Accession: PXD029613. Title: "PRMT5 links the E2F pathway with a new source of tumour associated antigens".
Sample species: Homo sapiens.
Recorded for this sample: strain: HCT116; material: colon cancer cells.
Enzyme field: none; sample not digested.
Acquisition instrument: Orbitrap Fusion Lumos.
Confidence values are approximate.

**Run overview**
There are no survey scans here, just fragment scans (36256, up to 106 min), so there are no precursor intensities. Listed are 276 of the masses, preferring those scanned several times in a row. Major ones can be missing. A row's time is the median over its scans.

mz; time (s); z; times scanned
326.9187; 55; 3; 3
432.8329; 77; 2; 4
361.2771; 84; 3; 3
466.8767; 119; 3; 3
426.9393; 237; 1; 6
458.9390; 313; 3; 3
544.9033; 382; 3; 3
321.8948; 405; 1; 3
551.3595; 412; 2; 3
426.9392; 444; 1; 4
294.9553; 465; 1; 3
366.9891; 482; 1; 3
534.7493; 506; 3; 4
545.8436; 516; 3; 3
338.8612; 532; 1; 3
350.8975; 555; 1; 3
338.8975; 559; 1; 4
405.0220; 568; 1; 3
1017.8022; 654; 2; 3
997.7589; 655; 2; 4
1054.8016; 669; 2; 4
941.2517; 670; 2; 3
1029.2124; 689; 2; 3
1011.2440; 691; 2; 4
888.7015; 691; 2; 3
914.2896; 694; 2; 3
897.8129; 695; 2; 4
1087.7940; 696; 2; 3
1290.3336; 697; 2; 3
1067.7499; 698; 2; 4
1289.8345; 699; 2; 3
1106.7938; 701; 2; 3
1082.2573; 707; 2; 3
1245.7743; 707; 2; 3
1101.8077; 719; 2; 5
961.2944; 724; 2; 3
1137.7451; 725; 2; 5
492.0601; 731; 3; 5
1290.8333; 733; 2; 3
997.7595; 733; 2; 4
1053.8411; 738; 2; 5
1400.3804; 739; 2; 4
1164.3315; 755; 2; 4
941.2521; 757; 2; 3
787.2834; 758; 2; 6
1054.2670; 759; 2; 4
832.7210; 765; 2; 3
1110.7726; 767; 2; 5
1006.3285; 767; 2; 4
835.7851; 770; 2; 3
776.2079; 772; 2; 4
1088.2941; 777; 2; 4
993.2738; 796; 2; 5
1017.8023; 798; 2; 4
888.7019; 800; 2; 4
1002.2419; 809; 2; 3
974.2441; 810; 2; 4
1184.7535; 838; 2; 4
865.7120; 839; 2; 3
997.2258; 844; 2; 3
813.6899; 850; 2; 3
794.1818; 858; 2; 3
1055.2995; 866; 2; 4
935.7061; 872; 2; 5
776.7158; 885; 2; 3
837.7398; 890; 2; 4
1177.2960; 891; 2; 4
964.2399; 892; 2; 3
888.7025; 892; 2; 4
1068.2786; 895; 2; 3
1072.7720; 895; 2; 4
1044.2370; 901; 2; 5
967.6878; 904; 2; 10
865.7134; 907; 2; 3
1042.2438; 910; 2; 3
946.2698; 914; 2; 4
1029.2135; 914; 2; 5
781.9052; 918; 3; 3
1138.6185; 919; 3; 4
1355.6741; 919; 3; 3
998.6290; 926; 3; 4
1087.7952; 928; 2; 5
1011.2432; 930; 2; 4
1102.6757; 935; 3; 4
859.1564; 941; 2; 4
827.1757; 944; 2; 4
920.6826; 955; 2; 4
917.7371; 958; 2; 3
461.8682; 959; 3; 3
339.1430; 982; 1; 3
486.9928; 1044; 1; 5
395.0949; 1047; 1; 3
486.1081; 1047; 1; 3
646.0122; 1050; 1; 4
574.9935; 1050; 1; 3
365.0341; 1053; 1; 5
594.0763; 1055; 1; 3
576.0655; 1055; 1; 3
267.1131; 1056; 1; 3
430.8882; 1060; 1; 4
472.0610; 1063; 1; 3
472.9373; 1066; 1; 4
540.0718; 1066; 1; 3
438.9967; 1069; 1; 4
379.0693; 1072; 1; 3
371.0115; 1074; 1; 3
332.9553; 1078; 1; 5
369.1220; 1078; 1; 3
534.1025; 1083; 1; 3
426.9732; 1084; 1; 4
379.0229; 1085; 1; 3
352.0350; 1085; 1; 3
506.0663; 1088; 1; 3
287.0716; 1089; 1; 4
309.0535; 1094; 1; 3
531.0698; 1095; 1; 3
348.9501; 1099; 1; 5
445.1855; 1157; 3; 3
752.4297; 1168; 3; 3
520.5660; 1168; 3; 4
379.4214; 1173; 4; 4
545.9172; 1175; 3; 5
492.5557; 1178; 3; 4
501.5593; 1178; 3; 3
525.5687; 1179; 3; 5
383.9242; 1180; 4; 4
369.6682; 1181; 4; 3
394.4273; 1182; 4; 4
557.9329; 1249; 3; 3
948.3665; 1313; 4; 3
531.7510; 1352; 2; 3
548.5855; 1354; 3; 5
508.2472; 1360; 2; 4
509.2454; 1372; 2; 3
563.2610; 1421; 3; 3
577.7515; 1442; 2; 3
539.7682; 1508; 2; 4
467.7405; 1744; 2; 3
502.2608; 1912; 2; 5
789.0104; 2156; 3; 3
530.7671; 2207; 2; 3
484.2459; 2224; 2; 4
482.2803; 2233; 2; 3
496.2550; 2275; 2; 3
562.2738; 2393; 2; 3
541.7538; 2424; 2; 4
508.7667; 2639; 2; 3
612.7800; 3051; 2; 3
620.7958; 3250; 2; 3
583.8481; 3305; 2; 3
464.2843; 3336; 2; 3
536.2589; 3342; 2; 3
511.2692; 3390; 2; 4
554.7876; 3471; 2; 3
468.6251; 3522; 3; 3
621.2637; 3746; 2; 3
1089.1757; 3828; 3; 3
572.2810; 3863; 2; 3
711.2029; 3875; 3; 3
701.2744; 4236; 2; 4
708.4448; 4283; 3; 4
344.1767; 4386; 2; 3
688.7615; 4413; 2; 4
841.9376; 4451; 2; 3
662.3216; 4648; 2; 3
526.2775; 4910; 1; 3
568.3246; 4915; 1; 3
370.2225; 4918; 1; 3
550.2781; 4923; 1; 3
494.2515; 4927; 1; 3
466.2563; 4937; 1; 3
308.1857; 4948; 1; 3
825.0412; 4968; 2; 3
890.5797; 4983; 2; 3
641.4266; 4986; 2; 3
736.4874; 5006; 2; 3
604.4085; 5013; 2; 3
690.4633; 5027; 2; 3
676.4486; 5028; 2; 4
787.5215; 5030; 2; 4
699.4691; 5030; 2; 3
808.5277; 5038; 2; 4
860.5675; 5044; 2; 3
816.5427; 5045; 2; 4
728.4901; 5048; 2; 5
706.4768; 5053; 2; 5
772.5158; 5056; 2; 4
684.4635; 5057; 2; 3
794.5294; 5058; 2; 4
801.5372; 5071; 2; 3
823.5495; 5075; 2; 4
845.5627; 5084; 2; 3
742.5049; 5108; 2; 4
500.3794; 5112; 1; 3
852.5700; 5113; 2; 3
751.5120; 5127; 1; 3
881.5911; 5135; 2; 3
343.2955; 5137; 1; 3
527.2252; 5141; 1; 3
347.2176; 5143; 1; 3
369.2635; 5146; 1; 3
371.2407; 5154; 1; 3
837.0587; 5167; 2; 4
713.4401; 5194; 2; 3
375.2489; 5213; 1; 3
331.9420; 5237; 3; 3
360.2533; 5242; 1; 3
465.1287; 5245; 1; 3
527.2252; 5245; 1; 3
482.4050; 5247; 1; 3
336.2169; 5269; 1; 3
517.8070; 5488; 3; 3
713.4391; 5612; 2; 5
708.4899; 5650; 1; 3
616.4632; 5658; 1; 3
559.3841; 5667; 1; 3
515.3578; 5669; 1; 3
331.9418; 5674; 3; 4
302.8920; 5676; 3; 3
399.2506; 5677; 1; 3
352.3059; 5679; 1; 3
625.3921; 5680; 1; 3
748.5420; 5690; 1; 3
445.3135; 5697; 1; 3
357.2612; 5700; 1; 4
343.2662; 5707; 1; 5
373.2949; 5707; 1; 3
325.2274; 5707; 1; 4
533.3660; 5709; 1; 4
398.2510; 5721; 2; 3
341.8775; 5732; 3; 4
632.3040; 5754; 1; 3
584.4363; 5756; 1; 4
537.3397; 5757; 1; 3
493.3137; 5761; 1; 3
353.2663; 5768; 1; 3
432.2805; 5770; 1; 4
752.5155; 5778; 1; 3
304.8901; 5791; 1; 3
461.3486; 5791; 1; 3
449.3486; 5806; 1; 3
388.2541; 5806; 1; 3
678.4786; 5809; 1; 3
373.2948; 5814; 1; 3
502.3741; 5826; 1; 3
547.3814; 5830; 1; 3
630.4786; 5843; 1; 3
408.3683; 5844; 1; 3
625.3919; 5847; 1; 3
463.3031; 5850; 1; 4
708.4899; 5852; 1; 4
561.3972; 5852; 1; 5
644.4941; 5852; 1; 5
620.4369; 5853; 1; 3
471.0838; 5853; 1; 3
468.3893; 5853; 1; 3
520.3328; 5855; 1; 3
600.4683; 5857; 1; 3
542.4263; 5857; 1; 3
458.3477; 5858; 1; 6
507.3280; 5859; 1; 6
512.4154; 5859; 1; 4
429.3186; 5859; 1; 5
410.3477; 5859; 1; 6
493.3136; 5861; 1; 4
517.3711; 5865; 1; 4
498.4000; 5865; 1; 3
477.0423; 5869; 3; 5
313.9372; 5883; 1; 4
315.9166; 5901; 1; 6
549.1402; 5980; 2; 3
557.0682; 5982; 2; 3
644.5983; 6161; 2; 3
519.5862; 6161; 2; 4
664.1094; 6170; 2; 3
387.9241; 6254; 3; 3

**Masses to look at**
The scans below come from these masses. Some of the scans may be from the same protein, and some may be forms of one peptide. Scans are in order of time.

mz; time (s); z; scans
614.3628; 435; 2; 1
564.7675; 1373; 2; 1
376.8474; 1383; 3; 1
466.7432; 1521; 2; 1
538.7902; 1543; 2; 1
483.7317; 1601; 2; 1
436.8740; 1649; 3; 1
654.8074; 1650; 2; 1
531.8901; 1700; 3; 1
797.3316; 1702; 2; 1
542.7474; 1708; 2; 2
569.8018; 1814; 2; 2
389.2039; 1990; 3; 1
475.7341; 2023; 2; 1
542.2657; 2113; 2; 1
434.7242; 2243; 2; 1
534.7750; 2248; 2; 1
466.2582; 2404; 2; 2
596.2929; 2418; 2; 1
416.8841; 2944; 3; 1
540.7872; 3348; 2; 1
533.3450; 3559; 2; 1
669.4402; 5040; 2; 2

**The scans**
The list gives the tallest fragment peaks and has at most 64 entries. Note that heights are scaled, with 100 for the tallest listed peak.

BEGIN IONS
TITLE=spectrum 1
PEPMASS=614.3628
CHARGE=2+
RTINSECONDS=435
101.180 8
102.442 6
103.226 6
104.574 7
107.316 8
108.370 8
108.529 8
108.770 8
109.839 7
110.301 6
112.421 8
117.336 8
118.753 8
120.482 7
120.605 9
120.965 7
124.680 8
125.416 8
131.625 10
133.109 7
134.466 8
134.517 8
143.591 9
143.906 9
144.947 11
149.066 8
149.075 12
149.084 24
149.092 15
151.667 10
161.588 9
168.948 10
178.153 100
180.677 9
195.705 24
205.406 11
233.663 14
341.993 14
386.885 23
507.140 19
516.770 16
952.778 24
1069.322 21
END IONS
Peak labels: -
Candidate sequences: unknown

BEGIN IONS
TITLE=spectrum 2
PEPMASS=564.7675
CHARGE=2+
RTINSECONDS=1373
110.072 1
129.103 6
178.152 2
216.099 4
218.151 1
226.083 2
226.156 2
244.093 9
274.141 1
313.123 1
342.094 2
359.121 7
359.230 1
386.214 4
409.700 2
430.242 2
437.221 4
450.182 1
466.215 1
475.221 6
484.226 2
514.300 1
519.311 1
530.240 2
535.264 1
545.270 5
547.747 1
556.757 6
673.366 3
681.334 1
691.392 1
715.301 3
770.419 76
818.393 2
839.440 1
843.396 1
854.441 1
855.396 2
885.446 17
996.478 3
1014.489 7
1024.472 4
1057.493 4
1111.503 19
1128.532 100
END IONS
Peak labels: {"precursor": 1128.532, "y7": 770.419, "y8": 885.446, "b2": 244.093, "b3": 359.121, "y9": 1014.489, "y5": 545.270, "a2": 216.099, "y6": 673.366, "y9-18": 996.478, "y4": 430.242, "b3-17": 342.094, "int(PK)": 226.156, "b2-18": 226.083, "b7": 855.396, "y3": 274.141}
Candidate sequences:
* NEDPKDRPSA: 99%
Another precursor seems to contribute: ASEKHQHMY (2+), giving y2 313.123, y3 450.182, b6 681.334, y5 715.301, b7 818.393, y6 843.396

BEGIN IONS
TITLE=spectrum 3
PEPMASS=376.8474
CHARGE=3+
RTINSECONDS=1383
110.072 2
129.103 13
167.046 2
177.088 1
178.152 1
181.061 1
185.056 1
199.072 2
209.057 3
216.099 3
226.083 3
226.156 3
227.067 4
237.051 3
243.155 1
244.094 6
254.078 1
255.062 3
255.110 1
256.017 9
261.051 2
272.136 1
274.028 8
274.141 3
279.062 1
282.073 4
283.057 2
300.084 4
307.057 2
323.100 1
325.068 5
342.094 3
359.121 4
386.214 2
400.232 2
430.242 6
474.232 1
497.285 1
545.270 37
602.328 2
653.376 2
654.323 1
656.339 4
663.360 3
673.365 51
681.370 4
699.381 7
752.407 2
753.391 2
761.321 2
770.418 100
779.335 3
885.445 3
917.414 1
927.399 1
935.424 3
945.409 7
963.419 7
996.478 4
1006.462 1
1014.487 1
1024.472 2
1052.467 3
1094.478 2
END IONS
Same neutral mass as scan 2, in a different charge state and at about the same time. Recurring here: scan 2's b3, y3, y4, y5, y6, y7, y8 and y9.
Peak labels: {"y7": 770.418, "y6": 673.365, "y5": 545.270, "y4": 430.242, "b2": 244.094, "y6-17": 656.339, "b3": 359.121, "b2-17": 227.067, "y9-18": 996.478, "int(PKDRPS)": 681.370, "y8": 885.445, "b8-17": 935.424, "y3": 274.141, "a2": 216.099, "b3-17": 342.094, "int(PK)": 226.156, "b2-18": 226.083, "y7-18": 752.407, "y7-17": 753.391, "int(KDR)": 400.232, "int(DR)": 272.136, "int(PKDR)": 497.285, "y2": 177.088, "y9": 1014.487}
Candidate sequences:
* NEDPKDRPSA: 99%

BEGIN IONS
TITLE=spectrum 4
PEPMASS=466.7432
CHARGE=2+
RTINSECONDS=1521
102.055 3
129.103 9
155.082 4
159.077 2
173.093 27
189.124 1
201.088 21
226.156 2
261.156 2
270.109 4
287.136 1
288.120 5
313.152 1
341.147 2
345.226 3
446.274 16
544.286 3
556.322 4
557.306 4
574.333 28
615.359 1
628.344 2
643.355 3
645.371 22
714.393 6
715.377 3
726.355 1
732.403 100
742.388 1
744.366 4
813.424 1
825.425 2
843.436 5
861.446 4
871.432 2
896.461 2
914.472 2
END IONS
Peak labels: {"y7": 732.403, "y5": 574.333, "a2": 173.093, "y6": 645.371, "b2": 201.088, "y4": 446.274, "y7-18": 714.393, "b8": 843.436, "b3": 288.120, "b3-18": 270.109, "y5-17": 557.306, "y8": 861.446, "b7": 744.366, "y5-18": 556.322, "y7-17": 715.377, "y3": 345.226, "imm E": 102.055, "b4-18": 341.147, "int(SA)": 159.077, "b8-18": 825.425, "y6-17": 628.344, "y2": 189.124, "int(SAQ)": 287.136, "b7-18": 726.355}
Candidate sequences:
* AESAQTRVA: 99%

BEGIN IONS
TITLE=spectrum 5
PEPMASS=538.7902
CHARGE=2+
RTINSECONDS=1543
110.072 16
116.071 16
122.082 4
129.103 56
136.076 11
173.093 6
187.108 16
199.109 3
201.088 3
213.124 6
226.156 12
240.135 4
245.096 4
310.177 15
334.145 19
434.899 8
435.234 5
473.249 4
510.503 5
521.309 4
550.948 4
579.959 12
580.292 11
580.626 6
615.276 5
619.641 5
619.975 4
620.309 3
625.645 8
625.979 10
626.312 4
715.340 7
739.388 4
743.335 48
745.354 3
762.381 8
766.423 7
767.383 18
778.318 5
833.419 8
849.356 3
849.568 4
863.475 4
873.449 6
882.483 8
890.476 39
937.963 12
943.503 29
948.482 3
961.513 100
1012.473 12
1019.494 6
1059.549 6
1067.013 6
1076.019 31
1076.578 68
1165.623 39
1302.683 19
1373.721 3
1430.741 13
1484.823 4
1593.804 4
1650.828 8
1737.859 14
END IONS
Peak labels: {"b8": 961.513, "precursor": 1076.578, "b7": 890.476, "b8-18": 943.503, "y2": 187.108, "y1": 116.071, "b6": 762.381, "b7-17": 873.449, "b2-18": 240.135, "y8": 948.482, "b6-17": 745.354}
Candidate sequences:
* KEKDNFKAP: 99%

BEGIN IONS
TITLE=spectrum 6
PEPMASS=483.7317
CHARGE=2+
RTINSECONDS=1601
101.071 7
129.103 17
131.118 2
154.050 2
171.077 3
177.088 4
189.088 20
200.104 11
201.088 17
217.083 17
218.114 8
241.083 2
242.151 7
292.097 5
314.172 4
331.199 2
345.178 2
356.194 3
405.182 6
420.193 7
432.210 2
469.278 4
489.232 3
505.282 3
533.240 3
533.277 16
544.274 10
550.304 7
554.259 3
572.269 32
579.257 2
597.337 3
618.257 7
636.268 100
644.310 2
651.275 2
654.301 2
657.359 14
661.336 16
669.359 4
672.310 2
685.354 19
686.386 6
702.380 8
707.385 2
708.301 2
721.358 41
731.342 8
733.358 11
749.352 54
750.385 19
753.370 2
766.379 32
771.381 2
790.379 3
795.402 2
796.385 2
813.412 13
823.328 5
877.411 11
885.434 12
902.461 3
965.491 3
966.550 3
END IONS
Peak labels: {"b6": 636.268, "b7": 749.352, "a7": 721.358, "b6-64": 572.269, "a2": 189.088, "y7": 750.385, "b7-64": 685.354, "y2-17": 201.088, "b2": 217.083, "b8-64": 813.412, "y7-17": 733.358, "b8": 877.411, "y2-18": 200.104, "b7-18": 731.342, "y2": 218.114, "imm Q": 101.071, "int(LQ)": 242.151, "b6-18": 618.257, "int(KSGM(+15.99))": 420.193, "int(SGM(+15.99)L)": 405.182, "y7-64": 686.386, "int(SGM(+15.99))": 292.097, "y3-17": 314.172, "b5": 489.232, "y3": 331.199, "b3": 345.178, "b4": 432.210}
Candidate sequences:
* SEKSGM(+15.99)LQA: 99%

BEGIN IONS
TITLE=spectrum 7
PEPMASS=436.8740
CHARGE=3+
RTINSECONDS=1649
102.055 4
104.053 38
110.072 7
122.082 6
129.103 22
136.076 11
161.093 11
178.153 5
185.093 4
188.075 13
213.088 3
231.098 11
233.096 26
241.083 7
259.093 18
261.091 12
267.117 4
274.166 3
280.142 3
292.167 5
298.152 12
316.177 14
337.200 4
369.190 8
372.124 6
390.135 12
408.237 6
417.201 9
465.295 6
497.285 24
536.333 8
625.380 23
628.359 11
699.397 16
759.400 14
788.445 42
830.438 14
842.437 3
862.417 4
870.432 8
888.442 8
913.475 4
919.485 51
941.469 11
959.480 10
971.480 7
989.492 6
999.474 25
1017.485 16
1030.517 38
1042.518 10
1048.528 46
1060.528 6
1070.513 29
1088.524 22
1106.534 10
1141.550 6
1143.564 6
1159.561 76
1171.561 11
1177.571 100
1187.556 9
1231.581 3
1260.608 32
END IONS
Peak labels: {"y10": 1177.571, "y10-18": 1159.561, "y8": 919.485, "y9": 1048.528, "y7": 788.445, "y9-18": 1030.517, "imm M": 104.053, "a2": 233.096, "y5": 497.285, "y6": 625.380, "int(EE)": 259.093, "b2": 261.091, "y3": 298.152, "b3": 390.135, "imm Y": 136.076, "y2": 161.093, "int(EE-28)": 231.098, "y4": 369.190, "imm H": 110.072, "int(EE-18)": 241.083, "int(KKAH)": 465.295, "int(KAHA)": 408.237, "b3-18": 372.124, "int(YK)": 292.167, "int(KAH)": 337.200, "imm E": 102.055, "y3-18": 280.142}
Candidate sequences:
* MEEMYKKAHAA: 99%

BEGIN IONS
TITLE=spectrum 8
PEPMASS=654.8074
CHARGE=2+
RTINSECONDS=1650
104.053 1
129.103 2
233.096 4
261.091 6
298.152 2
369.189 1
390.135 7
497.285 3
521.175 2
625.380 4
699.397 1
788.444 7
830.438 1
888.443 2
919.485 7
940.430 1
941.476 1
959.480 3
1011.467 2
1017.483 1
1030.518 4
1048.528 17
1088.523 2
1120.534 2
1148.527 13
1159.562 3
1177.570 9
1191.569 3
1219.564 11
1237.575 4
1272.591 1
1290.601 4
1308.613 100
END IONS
The same neutral mass as scan 7, in a different charge state and at about the same time. Shared peaks include that scan's y3, y4, y5, y6, y7, y8, y9 and y10.
Peak labels: {"precursor": 1308.613, "y9": 1048.528, "b9": 1148.527, "b10": 1219.564, "y10": 1177.570, "y8": 919.485, "b3": 390.135, "y7": 788.444, "b2": 261.091, "y9-18": 1030.518, "a2": 233.096, "y6": 625.380, "a10": 1191.569, "y5": 497.285, "y10-18": 1159.562, "a9": 1120.534, "y3": 298.152, "b8": 1011.467, "b4": 521.175, "imm M": 104.053, "y4": 369.189, "b7": 940.430}
Candidate sequences:
* MEEMYKKAHAA: 99%

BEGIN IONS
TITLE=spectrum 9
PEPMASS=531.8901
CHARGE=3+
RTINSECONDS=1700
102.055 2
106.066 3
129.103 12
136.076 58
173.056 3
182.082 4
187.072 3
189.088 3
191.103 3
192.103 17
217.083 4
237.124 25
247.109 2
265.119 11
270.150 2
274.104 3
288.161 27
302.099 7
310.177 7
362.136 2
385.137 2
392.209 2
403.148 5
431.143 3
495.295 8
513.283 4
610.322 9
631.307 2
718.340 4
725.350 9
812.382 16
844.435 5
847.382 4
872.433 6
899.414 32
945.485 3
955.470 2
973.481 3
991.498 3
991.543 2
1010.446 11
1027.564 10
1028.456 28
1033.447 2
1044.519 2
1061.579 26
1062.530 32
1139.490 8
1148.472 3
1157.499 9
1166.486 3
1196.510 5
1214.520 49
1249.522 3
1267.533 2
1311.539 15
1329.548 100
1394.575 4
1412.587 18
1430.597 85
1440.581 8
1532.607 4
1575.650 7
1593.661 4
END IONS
Peak labels: {"y12": 1329.548, "y13": 1430.597, "imm Y": 136.076, "y11": 1214.520, "y8": 899.414, "y9": 1028.456, "a2": 237.124, "b13": 1412.587, "y7": 812.382, "y12-18": 1311.539, "b2": 265.119, "y9-18": 1010.446, "y10": 1157.499, "y6": 725.350, "y5": 610.322, "y4": 495.295, "y10-18": 1139.490, "y2": 310.177, "int(DGE)": 302.099, "y11-18": 1196.510, "int(TDGE)": 403.148, "b13-18": 1394.575, "int(TD)": 217.083, "precursor": 1593.661, "y1": 182.082, "int(GE)": 187.072, "int(DGEE)": 431.143, "int(TDG)": 274.104, "int(DG)": 173.056, "int(TD-28)": 189.088, "imm E": 102.055, "b2-18": 247.109, "b3-18": 362.136}
Candidate sequences:
* YTDGEESSDDGKKY: 99%

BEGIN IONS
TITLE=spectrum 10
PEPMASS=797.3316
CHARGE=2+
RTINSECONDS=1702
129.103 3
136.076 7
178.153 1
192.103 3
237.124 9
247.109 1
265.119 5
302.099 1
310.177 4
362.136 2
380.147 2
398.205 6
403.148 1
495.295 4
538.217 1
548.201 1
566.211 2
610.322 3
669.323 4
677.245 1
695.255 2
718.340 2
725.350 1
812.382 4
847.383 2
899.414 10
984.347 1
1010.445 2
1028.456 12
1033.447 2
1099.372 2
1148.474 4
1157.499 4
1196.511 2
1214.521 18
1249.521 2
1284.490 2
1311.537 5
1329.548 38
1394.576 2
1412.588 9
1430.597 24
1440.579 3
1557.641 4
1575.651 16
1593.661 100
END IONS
Same neutral mass as scan 9, at another charge and at about the same time. Shared peaks include scan 9's y6, y7, y8, y9, y10, y11, y12 and y13.
Peak labels: {"precursor": 1593.661, "y12": 1329.548, "y13": 1430.597, "y11": 1214.521, "y9": 1028.456, "y8": 899.414, "a2": 237.124, "b13": 1412.588, "imm Y": 136.076, "b2": 265.119, "y12-18": 1311.537, "y4": 495.295, "y2": 310.177, "y10": 1157.499, "y7": 812.382, "y5": 610.322, "b3-18": 362.136, "b10": 1099.372, "b12": 1284.490, "b3": 380.147, "y9-18": 1010.445, "y11-18": 1196.511, "b5": 566.211, "b6": 695.255, "b13-18": 1394.576, "y6": 725.350, "b5-18": 548.201, "b9": 984.347, "a5": 538.217, "b2-18": 247.109, "int(TDGE)": 403.148, "b6-18": 677.245, "int(DGE)": 302.099}
Candidate sequences:
* YTDGEESSDDGKKY: 99%

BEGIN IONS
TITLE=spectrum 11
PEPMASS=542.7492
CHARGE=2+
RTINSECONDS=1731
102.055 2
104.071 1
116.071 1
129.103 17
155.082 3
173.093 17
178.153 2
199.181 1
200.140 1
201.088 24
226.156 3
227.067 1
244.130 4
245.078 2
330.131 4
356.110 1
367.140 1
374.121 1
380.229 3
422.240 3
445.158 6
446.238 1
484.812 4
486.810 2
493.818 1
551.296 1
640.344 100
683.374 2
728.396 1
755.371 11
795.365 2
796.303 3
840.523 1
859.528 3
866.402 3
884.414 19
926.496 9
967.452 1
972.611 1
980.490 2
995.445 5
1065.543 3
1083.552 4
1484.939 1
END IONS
Peak labels: {"y6": 640.344, "b2": 201.088, "y8": 884.414, "a2": 173.093, "y7": 755.371, "b4": 445.158, "b9": 995.445, "b3": 330.131, "y8-18": 866.402, "int(ED)": 245.078, "b7": 795.365, "imm E": 102.055, "y4": 446.238, "int(EED-18)": 356.110, "int(ED-18)": 227.067, "a9": 967.452, "int(PPREA)": 551.296, "int(EED)": 374.121}
Candidate sequences:
* AEEDPPREAA: 99%

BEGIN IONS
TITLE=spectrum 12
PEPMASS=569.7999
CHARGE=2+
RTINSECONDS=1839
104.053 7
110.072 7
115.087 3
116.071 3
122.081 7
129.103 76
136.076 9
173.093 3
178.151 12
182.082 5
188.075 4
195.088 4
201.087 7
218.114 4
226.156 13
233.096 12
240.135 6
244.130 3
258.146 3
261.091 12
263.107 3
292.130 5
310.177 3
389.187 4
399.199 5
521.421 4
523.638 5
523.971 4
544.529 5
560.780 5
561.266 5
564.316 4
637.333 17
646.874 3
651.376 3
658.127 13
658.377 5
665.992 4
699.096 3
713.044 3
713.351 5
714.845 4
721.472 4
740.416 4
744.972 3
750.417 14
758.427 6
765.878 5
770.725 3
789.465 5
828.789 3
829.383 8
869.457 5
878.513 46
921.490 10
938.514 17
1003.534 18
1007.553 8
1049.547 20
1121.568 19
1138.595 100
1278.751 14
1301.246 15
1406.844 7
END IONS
Peak labels: {"precursor": 1138.595, "y7": 878.513, "b8": 1049.547, "y5": 637.333, "y6": 750.417, "a2": 233.096, "b2": 261.091, "b7": 921.490, "imm Y": 136.076, "y8": 1007.553, "y2-17": 201.087, "imm M": 104.053, "b6": 758.427, "b3": 389.187, "b6-18": 740.416, "y2": 218.114}
Candidate sequences:
* MEKIKQYQA: 99%

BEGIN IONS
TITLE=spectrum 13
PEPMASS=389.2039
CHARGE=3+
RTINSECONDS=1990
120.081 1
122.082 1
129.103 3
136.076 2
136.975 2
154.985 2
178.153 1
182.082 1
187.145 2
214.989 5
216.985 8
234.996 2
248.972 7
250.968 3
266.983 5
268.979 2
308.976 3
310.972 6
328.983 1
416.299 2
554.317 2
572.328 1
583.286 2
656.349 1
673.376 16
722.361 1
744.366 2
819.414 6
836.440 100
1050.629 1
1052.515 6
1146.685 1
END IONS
Peak labels: {"y7": 836.440, "y7-17": 819.414, "y9": 1052.515, "y5": 583.286, "imm Y": 136.076, "a2": 187.145, "int(PRSGR)": 554.317, "y6-17": 722.361, "y1": 182.082}
Candidate sequences:
* ITDPRSGRTY: 90%

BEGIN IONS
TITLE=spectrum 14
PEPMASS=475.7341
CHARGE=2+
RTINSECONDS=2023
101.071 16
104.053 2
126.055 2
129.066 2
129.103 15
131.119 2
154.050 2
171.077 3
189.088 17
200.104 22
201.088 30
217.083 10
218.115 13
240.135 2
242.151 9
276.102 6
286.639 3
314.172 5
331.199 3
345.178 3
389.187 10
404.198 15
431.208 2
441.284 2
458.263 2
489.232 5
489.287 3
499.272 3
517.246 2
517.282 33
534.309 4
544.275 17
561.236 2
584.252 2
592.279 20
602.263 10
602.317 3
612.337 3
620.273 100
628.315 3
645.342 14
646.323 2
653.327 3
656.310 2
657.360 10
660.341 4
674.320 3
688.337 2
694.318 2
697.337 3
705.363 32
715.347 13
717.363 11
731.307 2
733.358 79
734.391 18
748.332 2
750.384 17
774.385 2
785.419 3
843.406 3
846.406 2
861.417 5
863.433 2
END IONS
Relative to scan 6, the neutral mass is about 16.00 Da lighter. The peaks in common include that scan's b2, b3, b5, y2 and y3. Moved by the same mass: scan 6's b6 to 620.273, b7 to 733.358, b8 to 861.417, y7 to 734.391.
Peak labels: {"b6": 620.273, "b7": 733.358, "a7": 705.363, "y2-17": 201.088, "y2-18": 200.104, "a6": 592.279, "y7": 734.391, "a2": 189.088, "imm Q": 101.071, "int(KSGM)": 404.198, "y2": 218.115, "b7-18": 715.347, "y7-17": 717.363, "b6-18": 602.263, "b2": 217.083, "int(SGML)": 389.187, "int(LQ)": 242.151, "int(SGM)": 276.102, "y3-17": 314.172, "b8": 861.417, "b5": 489.232, "b8-18": 843.406, "b3": 345.178, "y3": 331.199, "b8^2+": 431.208, "imm M": 104.053, "y8": 863.433, "y8-17": 846.406}
Candidate sequences:
* SEKSGMLQA: 99%

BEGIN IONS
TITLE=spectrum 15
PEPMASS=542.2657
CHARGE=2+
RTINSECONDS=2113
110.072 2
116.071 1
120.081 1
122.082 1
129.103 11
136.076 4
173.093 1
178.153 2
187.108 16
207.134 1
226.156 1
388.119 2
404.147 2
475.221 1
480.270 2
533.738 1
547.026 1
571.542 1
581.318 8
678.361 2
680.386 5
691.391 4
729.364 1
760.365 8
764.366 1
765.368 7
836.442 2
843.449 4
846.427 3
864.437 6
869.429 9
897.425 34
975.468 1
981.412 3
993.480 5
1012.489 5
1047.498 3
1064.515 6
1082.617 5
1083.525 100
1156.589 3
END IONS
Peak labels: {"precursor": 1083.525, "b7": 897.425, "y2": 187.108, "a7": 869.429, "y5": 581.318, "b6": 760.365, "y6": 680.386, "imm Y": 136.076, "y7": 843.449, "imm H": 110.072, "b3": 404.147, "y4": 480.270}
Candidate sequences:
* (-17.03)-QEYVTRHPA: 99%

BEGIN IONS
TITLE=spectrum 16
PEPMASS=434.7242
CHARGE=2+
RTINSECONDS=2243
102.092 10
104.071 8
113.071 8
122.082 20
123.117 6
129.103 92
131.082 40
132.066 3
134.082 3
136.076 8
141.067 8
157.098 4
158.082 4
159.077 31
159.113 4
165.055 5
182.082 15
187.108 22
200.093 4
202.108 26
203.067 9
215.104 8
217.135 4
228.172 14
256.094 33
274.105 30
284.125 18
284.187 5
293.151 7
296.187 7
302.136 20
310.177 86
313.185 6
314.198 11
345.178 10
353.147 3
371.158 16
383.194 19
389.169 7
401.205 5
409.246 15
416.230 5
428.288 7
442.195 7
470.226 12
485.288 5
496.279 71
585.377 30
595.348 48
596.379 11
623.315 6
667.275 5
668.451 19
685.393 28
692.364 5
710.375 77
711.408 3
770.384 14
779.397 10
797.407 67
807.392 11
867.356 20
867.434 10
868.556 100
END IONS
Peak labels: {"y2": 310.177, "y6": 710.375, "y4": 496.279, "y7": 797.407, "y5": 595.348, "a2": 131.082, "b3-18": 256.094, "b2": 159.077, "b3": 274.105, "int(VS)": 187.108, "int(SDV)": 302.136, "int(SDV-18)": 284.125, "y1": 182.082, "y3": 409.246, "int(VK)": 228.172, "y7-18": 779.397, "int(SD)": 203.067, "imm Y": 136.076, "int(DV)": 215.104, "b2-18": 141.067, "int(SDVS)": 389.169, "b5-18": 442.195, "y2-17": 293.151, "y6-18": 692.364, "int(DVSV)": 401.205, "int(VS-28)": 159.113}
Candidate sequences:
* ASDVSVKY: 99%

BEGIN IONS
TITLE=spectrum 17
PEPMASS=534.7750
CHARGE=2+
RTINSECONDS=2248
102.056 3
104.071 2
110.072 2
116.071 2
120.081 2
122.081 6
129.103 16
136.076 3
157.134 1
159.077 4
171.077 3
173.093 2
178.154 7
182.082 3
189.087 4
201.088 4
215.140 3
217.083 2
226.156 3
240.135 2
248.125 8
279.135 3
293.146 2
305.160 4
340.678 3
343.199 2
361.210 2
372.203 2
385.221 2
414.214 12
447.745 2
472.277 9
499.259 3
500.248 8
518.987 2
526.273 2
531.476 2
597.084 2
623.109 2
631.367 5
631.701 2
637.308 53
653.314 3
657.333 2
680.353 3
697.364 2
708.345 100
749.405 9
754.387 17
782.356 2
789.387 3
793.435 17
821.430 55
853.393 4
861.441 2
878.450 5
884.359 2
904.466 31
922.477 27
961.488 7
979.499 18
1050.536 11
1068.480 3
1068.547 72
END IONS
Peak labels: {"b6": 708.345, "precursor": 1068.547, "b7": 821.430, "b5": 637.308, "b8-18": 904.466, "b8": 922.477, "b9": 979.499, "a7": 793.435, "y3": 248.125, "b4": 500.248, "b9-18": 961.488, "int(TG)": 159.077, "int(LT)": 215.140, "a6": 680.353, "b3": 385.221, "imm H": 110.072, "y4": 361.210, "y4-18": 343.199}
Candidate sequences:
* RLDDHALTGA: 99%

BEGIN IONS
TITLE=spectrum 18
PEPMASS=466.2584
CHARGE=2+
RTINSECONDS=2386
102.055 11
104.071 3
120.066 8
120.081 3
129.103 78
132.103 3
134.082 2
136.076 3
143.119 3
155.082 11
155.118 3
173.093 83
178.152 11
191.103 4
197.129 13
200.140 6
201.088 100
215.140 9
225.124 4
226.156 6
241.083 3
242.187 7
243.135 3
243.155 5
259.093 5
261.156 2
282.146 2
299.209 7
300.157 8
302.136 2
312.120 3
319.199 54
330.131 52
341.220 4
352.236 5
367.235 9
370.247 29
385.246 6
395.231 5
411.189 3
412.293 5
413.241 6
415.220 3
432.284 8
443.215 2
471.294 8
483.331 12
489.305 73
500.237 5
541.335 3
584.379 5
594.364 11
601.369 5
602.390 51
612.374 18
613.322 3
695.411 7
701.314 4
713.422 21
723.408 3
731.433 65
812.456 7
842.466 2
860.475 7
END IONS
Peak labels: {"b2": 201.088, "a2": 173.093, "y5": 489.305, "y7": 731.433, "y3": 319.199, "b3": 330.131, "y6": 602.390, "int(GIKA)": 370.247, "y7-18": 713.422, "y1-18": 102.055, "int(EI-28)": 215.140, "y1": 120.066, "y4": 432.284, "y5-18": 471.294, "int(EIG)": 300.157, "int(GIK)": 299.209, "y8": 860.475, "b8": 812.456, "int(IK)": 242.187, "int(KA)": 200.140, "int(EIGI)": 413.241, "int(EE)": 259.093, "b5": 500.237, "int(IGIK)": 412.293, "y6-18": 584.379, "y2": 191.103, "int(EI-18)": 225.124, "int(EE-18)": 241.083, "int(EI)": 243.135, "a4": 415.220, "b3-18": 312.120, "b7-18": 723.408, "b6": 613.322, "y8-18": 842.466, "a3": 302.136, "int(EIG-18)": 282.146, "b4": 443.215}
Candidate sequences:
* AEEIGIKAT: 99%

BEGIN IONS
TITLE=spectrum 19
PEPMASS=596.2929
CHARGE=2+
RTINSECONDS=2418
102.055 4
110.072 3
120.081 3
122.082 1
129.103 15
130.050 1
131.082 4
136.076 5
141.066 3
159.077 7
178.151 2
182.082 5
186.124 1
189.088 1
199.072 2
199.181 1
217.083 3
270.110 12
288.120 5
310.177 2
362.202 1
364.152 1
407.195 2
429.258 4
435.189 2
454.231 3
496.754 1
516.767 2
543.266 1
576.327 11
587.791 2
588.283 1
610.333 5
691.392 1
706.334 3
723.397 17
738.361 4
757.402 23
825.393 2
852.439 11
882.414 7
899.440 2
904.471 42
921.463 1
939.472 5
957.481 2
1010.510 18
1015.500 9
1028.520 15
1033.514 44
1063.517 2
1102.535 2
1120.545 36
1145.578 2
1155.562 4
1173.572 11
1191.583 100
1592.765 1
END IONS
Peak labels: {"precursor": 1191.583, "y8": 1033.514, "y7": 904.471, "y9": 1120.545, "y6": 757.402, "b9": 1010.510, "b3-18": 270.110, "y8-18": 1015.500, "b8": 882.414, "b2": 159.077, "y5": 610.333, "imm Y": 136.076, "b3": 288.120, "y1": 182.082, "b6": 738.361, "imm E": 102.055, "a2": 131.082, "int(RSGK)": 429.258, "int(SE)": 217.083, "imm F": 120.081, "b2-18": 141.066, "y4": 454.231, "y9-18": 1102.535, "b7": 825.393, "y2": 310.177, "b4": 435.189, "a4": 407.195, "int(SE-18)": 199.072, "int(SE-28)": 189.088, "int(GK)": 186.124, "b9-18^2+": 496.754, "int(SEF)": 364.152}
Candidate sequences:
* ASEFFRSGKY: 99%

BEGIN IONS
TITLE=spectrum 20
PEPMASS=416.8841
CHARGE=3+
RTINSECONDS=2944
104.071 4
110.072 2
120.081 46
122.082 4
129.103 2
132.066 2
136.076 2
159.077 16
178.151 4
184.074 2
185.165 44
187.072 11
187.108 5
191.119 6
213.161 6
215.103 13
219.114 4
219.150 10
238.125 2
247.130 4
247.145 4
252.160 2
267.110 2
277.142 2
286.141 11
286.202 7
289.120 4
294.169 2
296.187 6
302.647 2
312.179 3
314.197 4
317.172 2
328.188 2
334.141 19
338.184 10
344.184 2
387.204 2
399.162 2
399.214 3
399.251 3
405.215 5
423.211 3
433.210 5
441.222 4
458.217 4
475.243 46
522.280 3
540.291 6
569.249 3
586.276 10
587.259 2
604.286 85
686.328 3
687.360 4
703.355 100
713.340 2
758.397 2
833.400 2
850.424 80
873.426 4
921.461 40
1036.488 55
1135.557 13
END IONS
Peak labels: {"y5": 703.355, "y4": 604.286, "y6": 850.424, "y8": 1036.488, "y3": 475.243, "imm F": 120.081, "a2": 185.165, "y7": 921.461, "int(DAF)": 334.141, "int(DA-28)": 159.077, "int(VD)": 215.103, "y9": 1135.557, "int(VDA)": 286.141, "int(DA)": 187.072, "y4-18": 586.276, "y2": 338.184, "int(FV-28)": 219.150, "int(AF-28)": 191.119, "b2": 213.161, "int(VDAF)": 433.210, "int(VD-28)": 187.108, "y3-17": 458.217, "int(AF)": 219.114, "int(FV)": 247.145, "y5-17": 686.328, "int(VEHR)": 522.280, "int(EHR)": 423.211, "y6-17": 833.400, "imm Y": 136.076, "int(HR)": 294.169, "y3^2+": 238.125, "y4-17": 587.259, "imm H": 110.072, "int(EH)": 267.110, "b3": 328.188, "y4^2+": 302.647}
Candidate sequences:
* LVDAFVEHRY: 99%

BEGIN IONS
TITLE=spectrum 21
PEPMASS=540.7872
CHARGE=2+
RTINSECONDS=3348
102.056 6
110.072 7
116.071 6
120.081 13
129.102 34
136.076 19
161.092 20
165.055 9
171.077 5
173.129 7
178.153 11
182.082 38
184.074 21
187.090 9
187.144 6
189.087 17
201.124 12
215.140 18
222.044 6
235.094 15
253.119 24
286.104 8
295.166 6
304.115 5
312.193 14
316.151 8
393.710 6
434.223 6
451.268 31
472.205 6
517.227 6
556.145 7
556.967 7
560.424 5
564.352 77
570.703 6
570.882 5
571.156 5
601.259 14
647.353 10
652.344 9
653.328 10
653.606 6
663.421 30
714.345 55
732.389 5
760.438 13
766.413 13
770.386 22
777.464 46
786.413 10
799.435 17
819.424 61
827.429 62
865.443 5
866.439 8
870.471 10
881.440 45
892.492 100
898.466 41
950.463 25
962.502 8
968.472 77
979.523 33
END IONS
Peak labels: {"y7": 892.492, "y4": 564.352, "y6": 777.464, "y1": 182.082, "y8": 979.523, "y3": 451.268, "y5": 663.421, "a2": 161.092, "imm Y": 136.076, "b2": 189.087, "y6-17": 760.438, "b7": 786.413, "b3-18": 286.104, "y8-17": 962.502, "y2": 295.166, "b7^2+": 393.710, "b5": 517.227, "b3": 304.115, "b2-18": 171.077}
Candidate sequences:
* TSDNVIRIY: 99%
Another precursor seems to contribute: ISDLIRDSY (2+), giving b2 201.124, b3 316.151, y5 653.328, y6 766.413, y7 881.440, y8 968.472

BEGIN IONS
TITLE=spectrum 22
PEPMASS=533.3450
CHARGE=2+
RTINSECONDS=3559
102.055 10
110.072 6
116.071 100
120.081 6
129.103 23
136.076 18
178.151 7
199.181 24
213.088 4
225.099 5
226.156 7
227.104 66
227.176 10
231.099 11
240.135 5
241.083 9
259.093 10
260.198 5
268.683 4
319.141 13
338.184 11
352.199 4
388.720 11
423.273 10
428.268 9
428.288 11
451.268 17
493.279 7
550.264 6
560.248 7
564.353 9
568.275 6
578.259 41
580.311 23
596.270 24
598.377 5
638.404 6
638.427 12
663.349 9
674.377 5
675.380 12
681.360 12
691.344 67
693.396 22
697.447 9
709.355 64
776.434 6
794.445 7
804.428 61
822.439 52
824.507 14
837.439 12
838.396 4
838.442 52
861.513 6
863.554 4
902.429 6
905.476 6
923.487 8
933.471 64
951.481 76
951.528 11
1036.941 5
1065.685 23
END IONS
Peak labels: {"precursor": 1065.685, "y7": 824.507, "y6": 638.427, "y4": 428.288, "b7-18^2+": 423.273, "b3": 428.268, "b5": 638.404, "b7": 863.554}
Candidate sequences:
* KLWPLPKAL: 90%

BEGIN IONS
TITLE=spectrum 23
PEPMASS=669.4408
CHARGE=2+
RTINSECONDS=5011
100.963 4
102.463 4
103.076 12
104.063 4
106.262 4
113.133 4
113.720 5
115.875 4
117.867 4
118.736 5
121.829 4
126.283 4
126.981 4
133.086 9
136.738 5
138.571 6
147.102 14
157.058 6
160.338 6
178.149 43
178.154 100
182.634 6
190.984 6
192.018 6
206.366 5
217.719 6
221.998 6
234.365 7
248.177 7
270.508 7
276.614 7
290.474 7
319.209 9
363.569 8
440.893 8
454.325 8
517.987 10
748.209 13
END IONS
Peak labels: -
Candidate sequences: unidentified

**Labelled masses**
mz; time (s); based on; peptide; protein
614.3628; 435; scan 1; unknown; -
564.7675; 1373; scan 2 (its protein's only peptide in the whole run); NEDPKDRPSA; PBK (rests on one peptide)
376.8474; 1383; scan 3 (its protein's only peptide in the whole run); NEDPKDRPSA; PBK (rests on one peptide)
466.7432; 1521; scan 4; AESAQTRVA; AKAP8
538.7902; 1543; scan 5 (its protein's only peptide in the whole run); KEKDNFKAP; SLF1 (rests on one peptide)
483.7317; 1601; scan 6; SEKSGM(+15.99)LQA; TPR
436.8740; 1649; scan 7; MEEMYKKAHAA; RPL5
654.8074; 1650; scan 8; MEEMYKKAHAA; RPL5
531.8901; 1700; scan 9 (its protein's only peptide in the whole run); YTDGEESSDDGKKY; CFAP97 (rests on one peptide)
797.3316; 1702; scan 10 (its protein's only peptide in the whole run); YTDGEESSDDGKKY; CFAP97 (rests on one peptide)
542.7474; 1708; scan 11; AEEDPPREAA; SH3BP2
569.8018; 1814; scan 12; MEKIKQYQA; PDCD11
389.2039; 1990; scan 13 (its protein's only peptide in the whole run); ITDPRSGRTY; PLK3 (rests on one peptide)
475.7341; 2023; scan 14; SEKSGMLQA; TPR
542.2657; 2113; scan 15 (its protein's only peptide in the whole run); (-17.03)-QEYVTRHPA; PEX16 (rests on one peptide)
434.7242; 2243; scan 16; ASDVSVKY; TPR
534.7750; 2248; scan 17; RLDDHALTGA; TBL3
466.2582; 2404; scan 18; AEEIGIKAT; MTHFD1
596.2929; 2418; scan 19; ASEFFRSGKY; ENO1
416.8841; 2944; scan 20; LVDAFVEHRY; CLUH
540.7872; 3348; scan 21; TSDNVIRIY; NUP88
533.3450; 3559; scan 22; KLWPLPKAL; TBL3
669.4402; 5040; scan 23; unknown; -

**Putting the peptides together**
- Scans 6, 14 and 16: 2 peptides of Nucleoprotein TPR (TPR, P12270). These scans cover residues 171-178 and 1315-1323 of its 2363 residues.
- Scans 17 and 22: 2 peptides of Transducin beta-like protein 3 (TBL3, Q12788). These scans cover residues 447-455 and 615-624 of its 808 residues.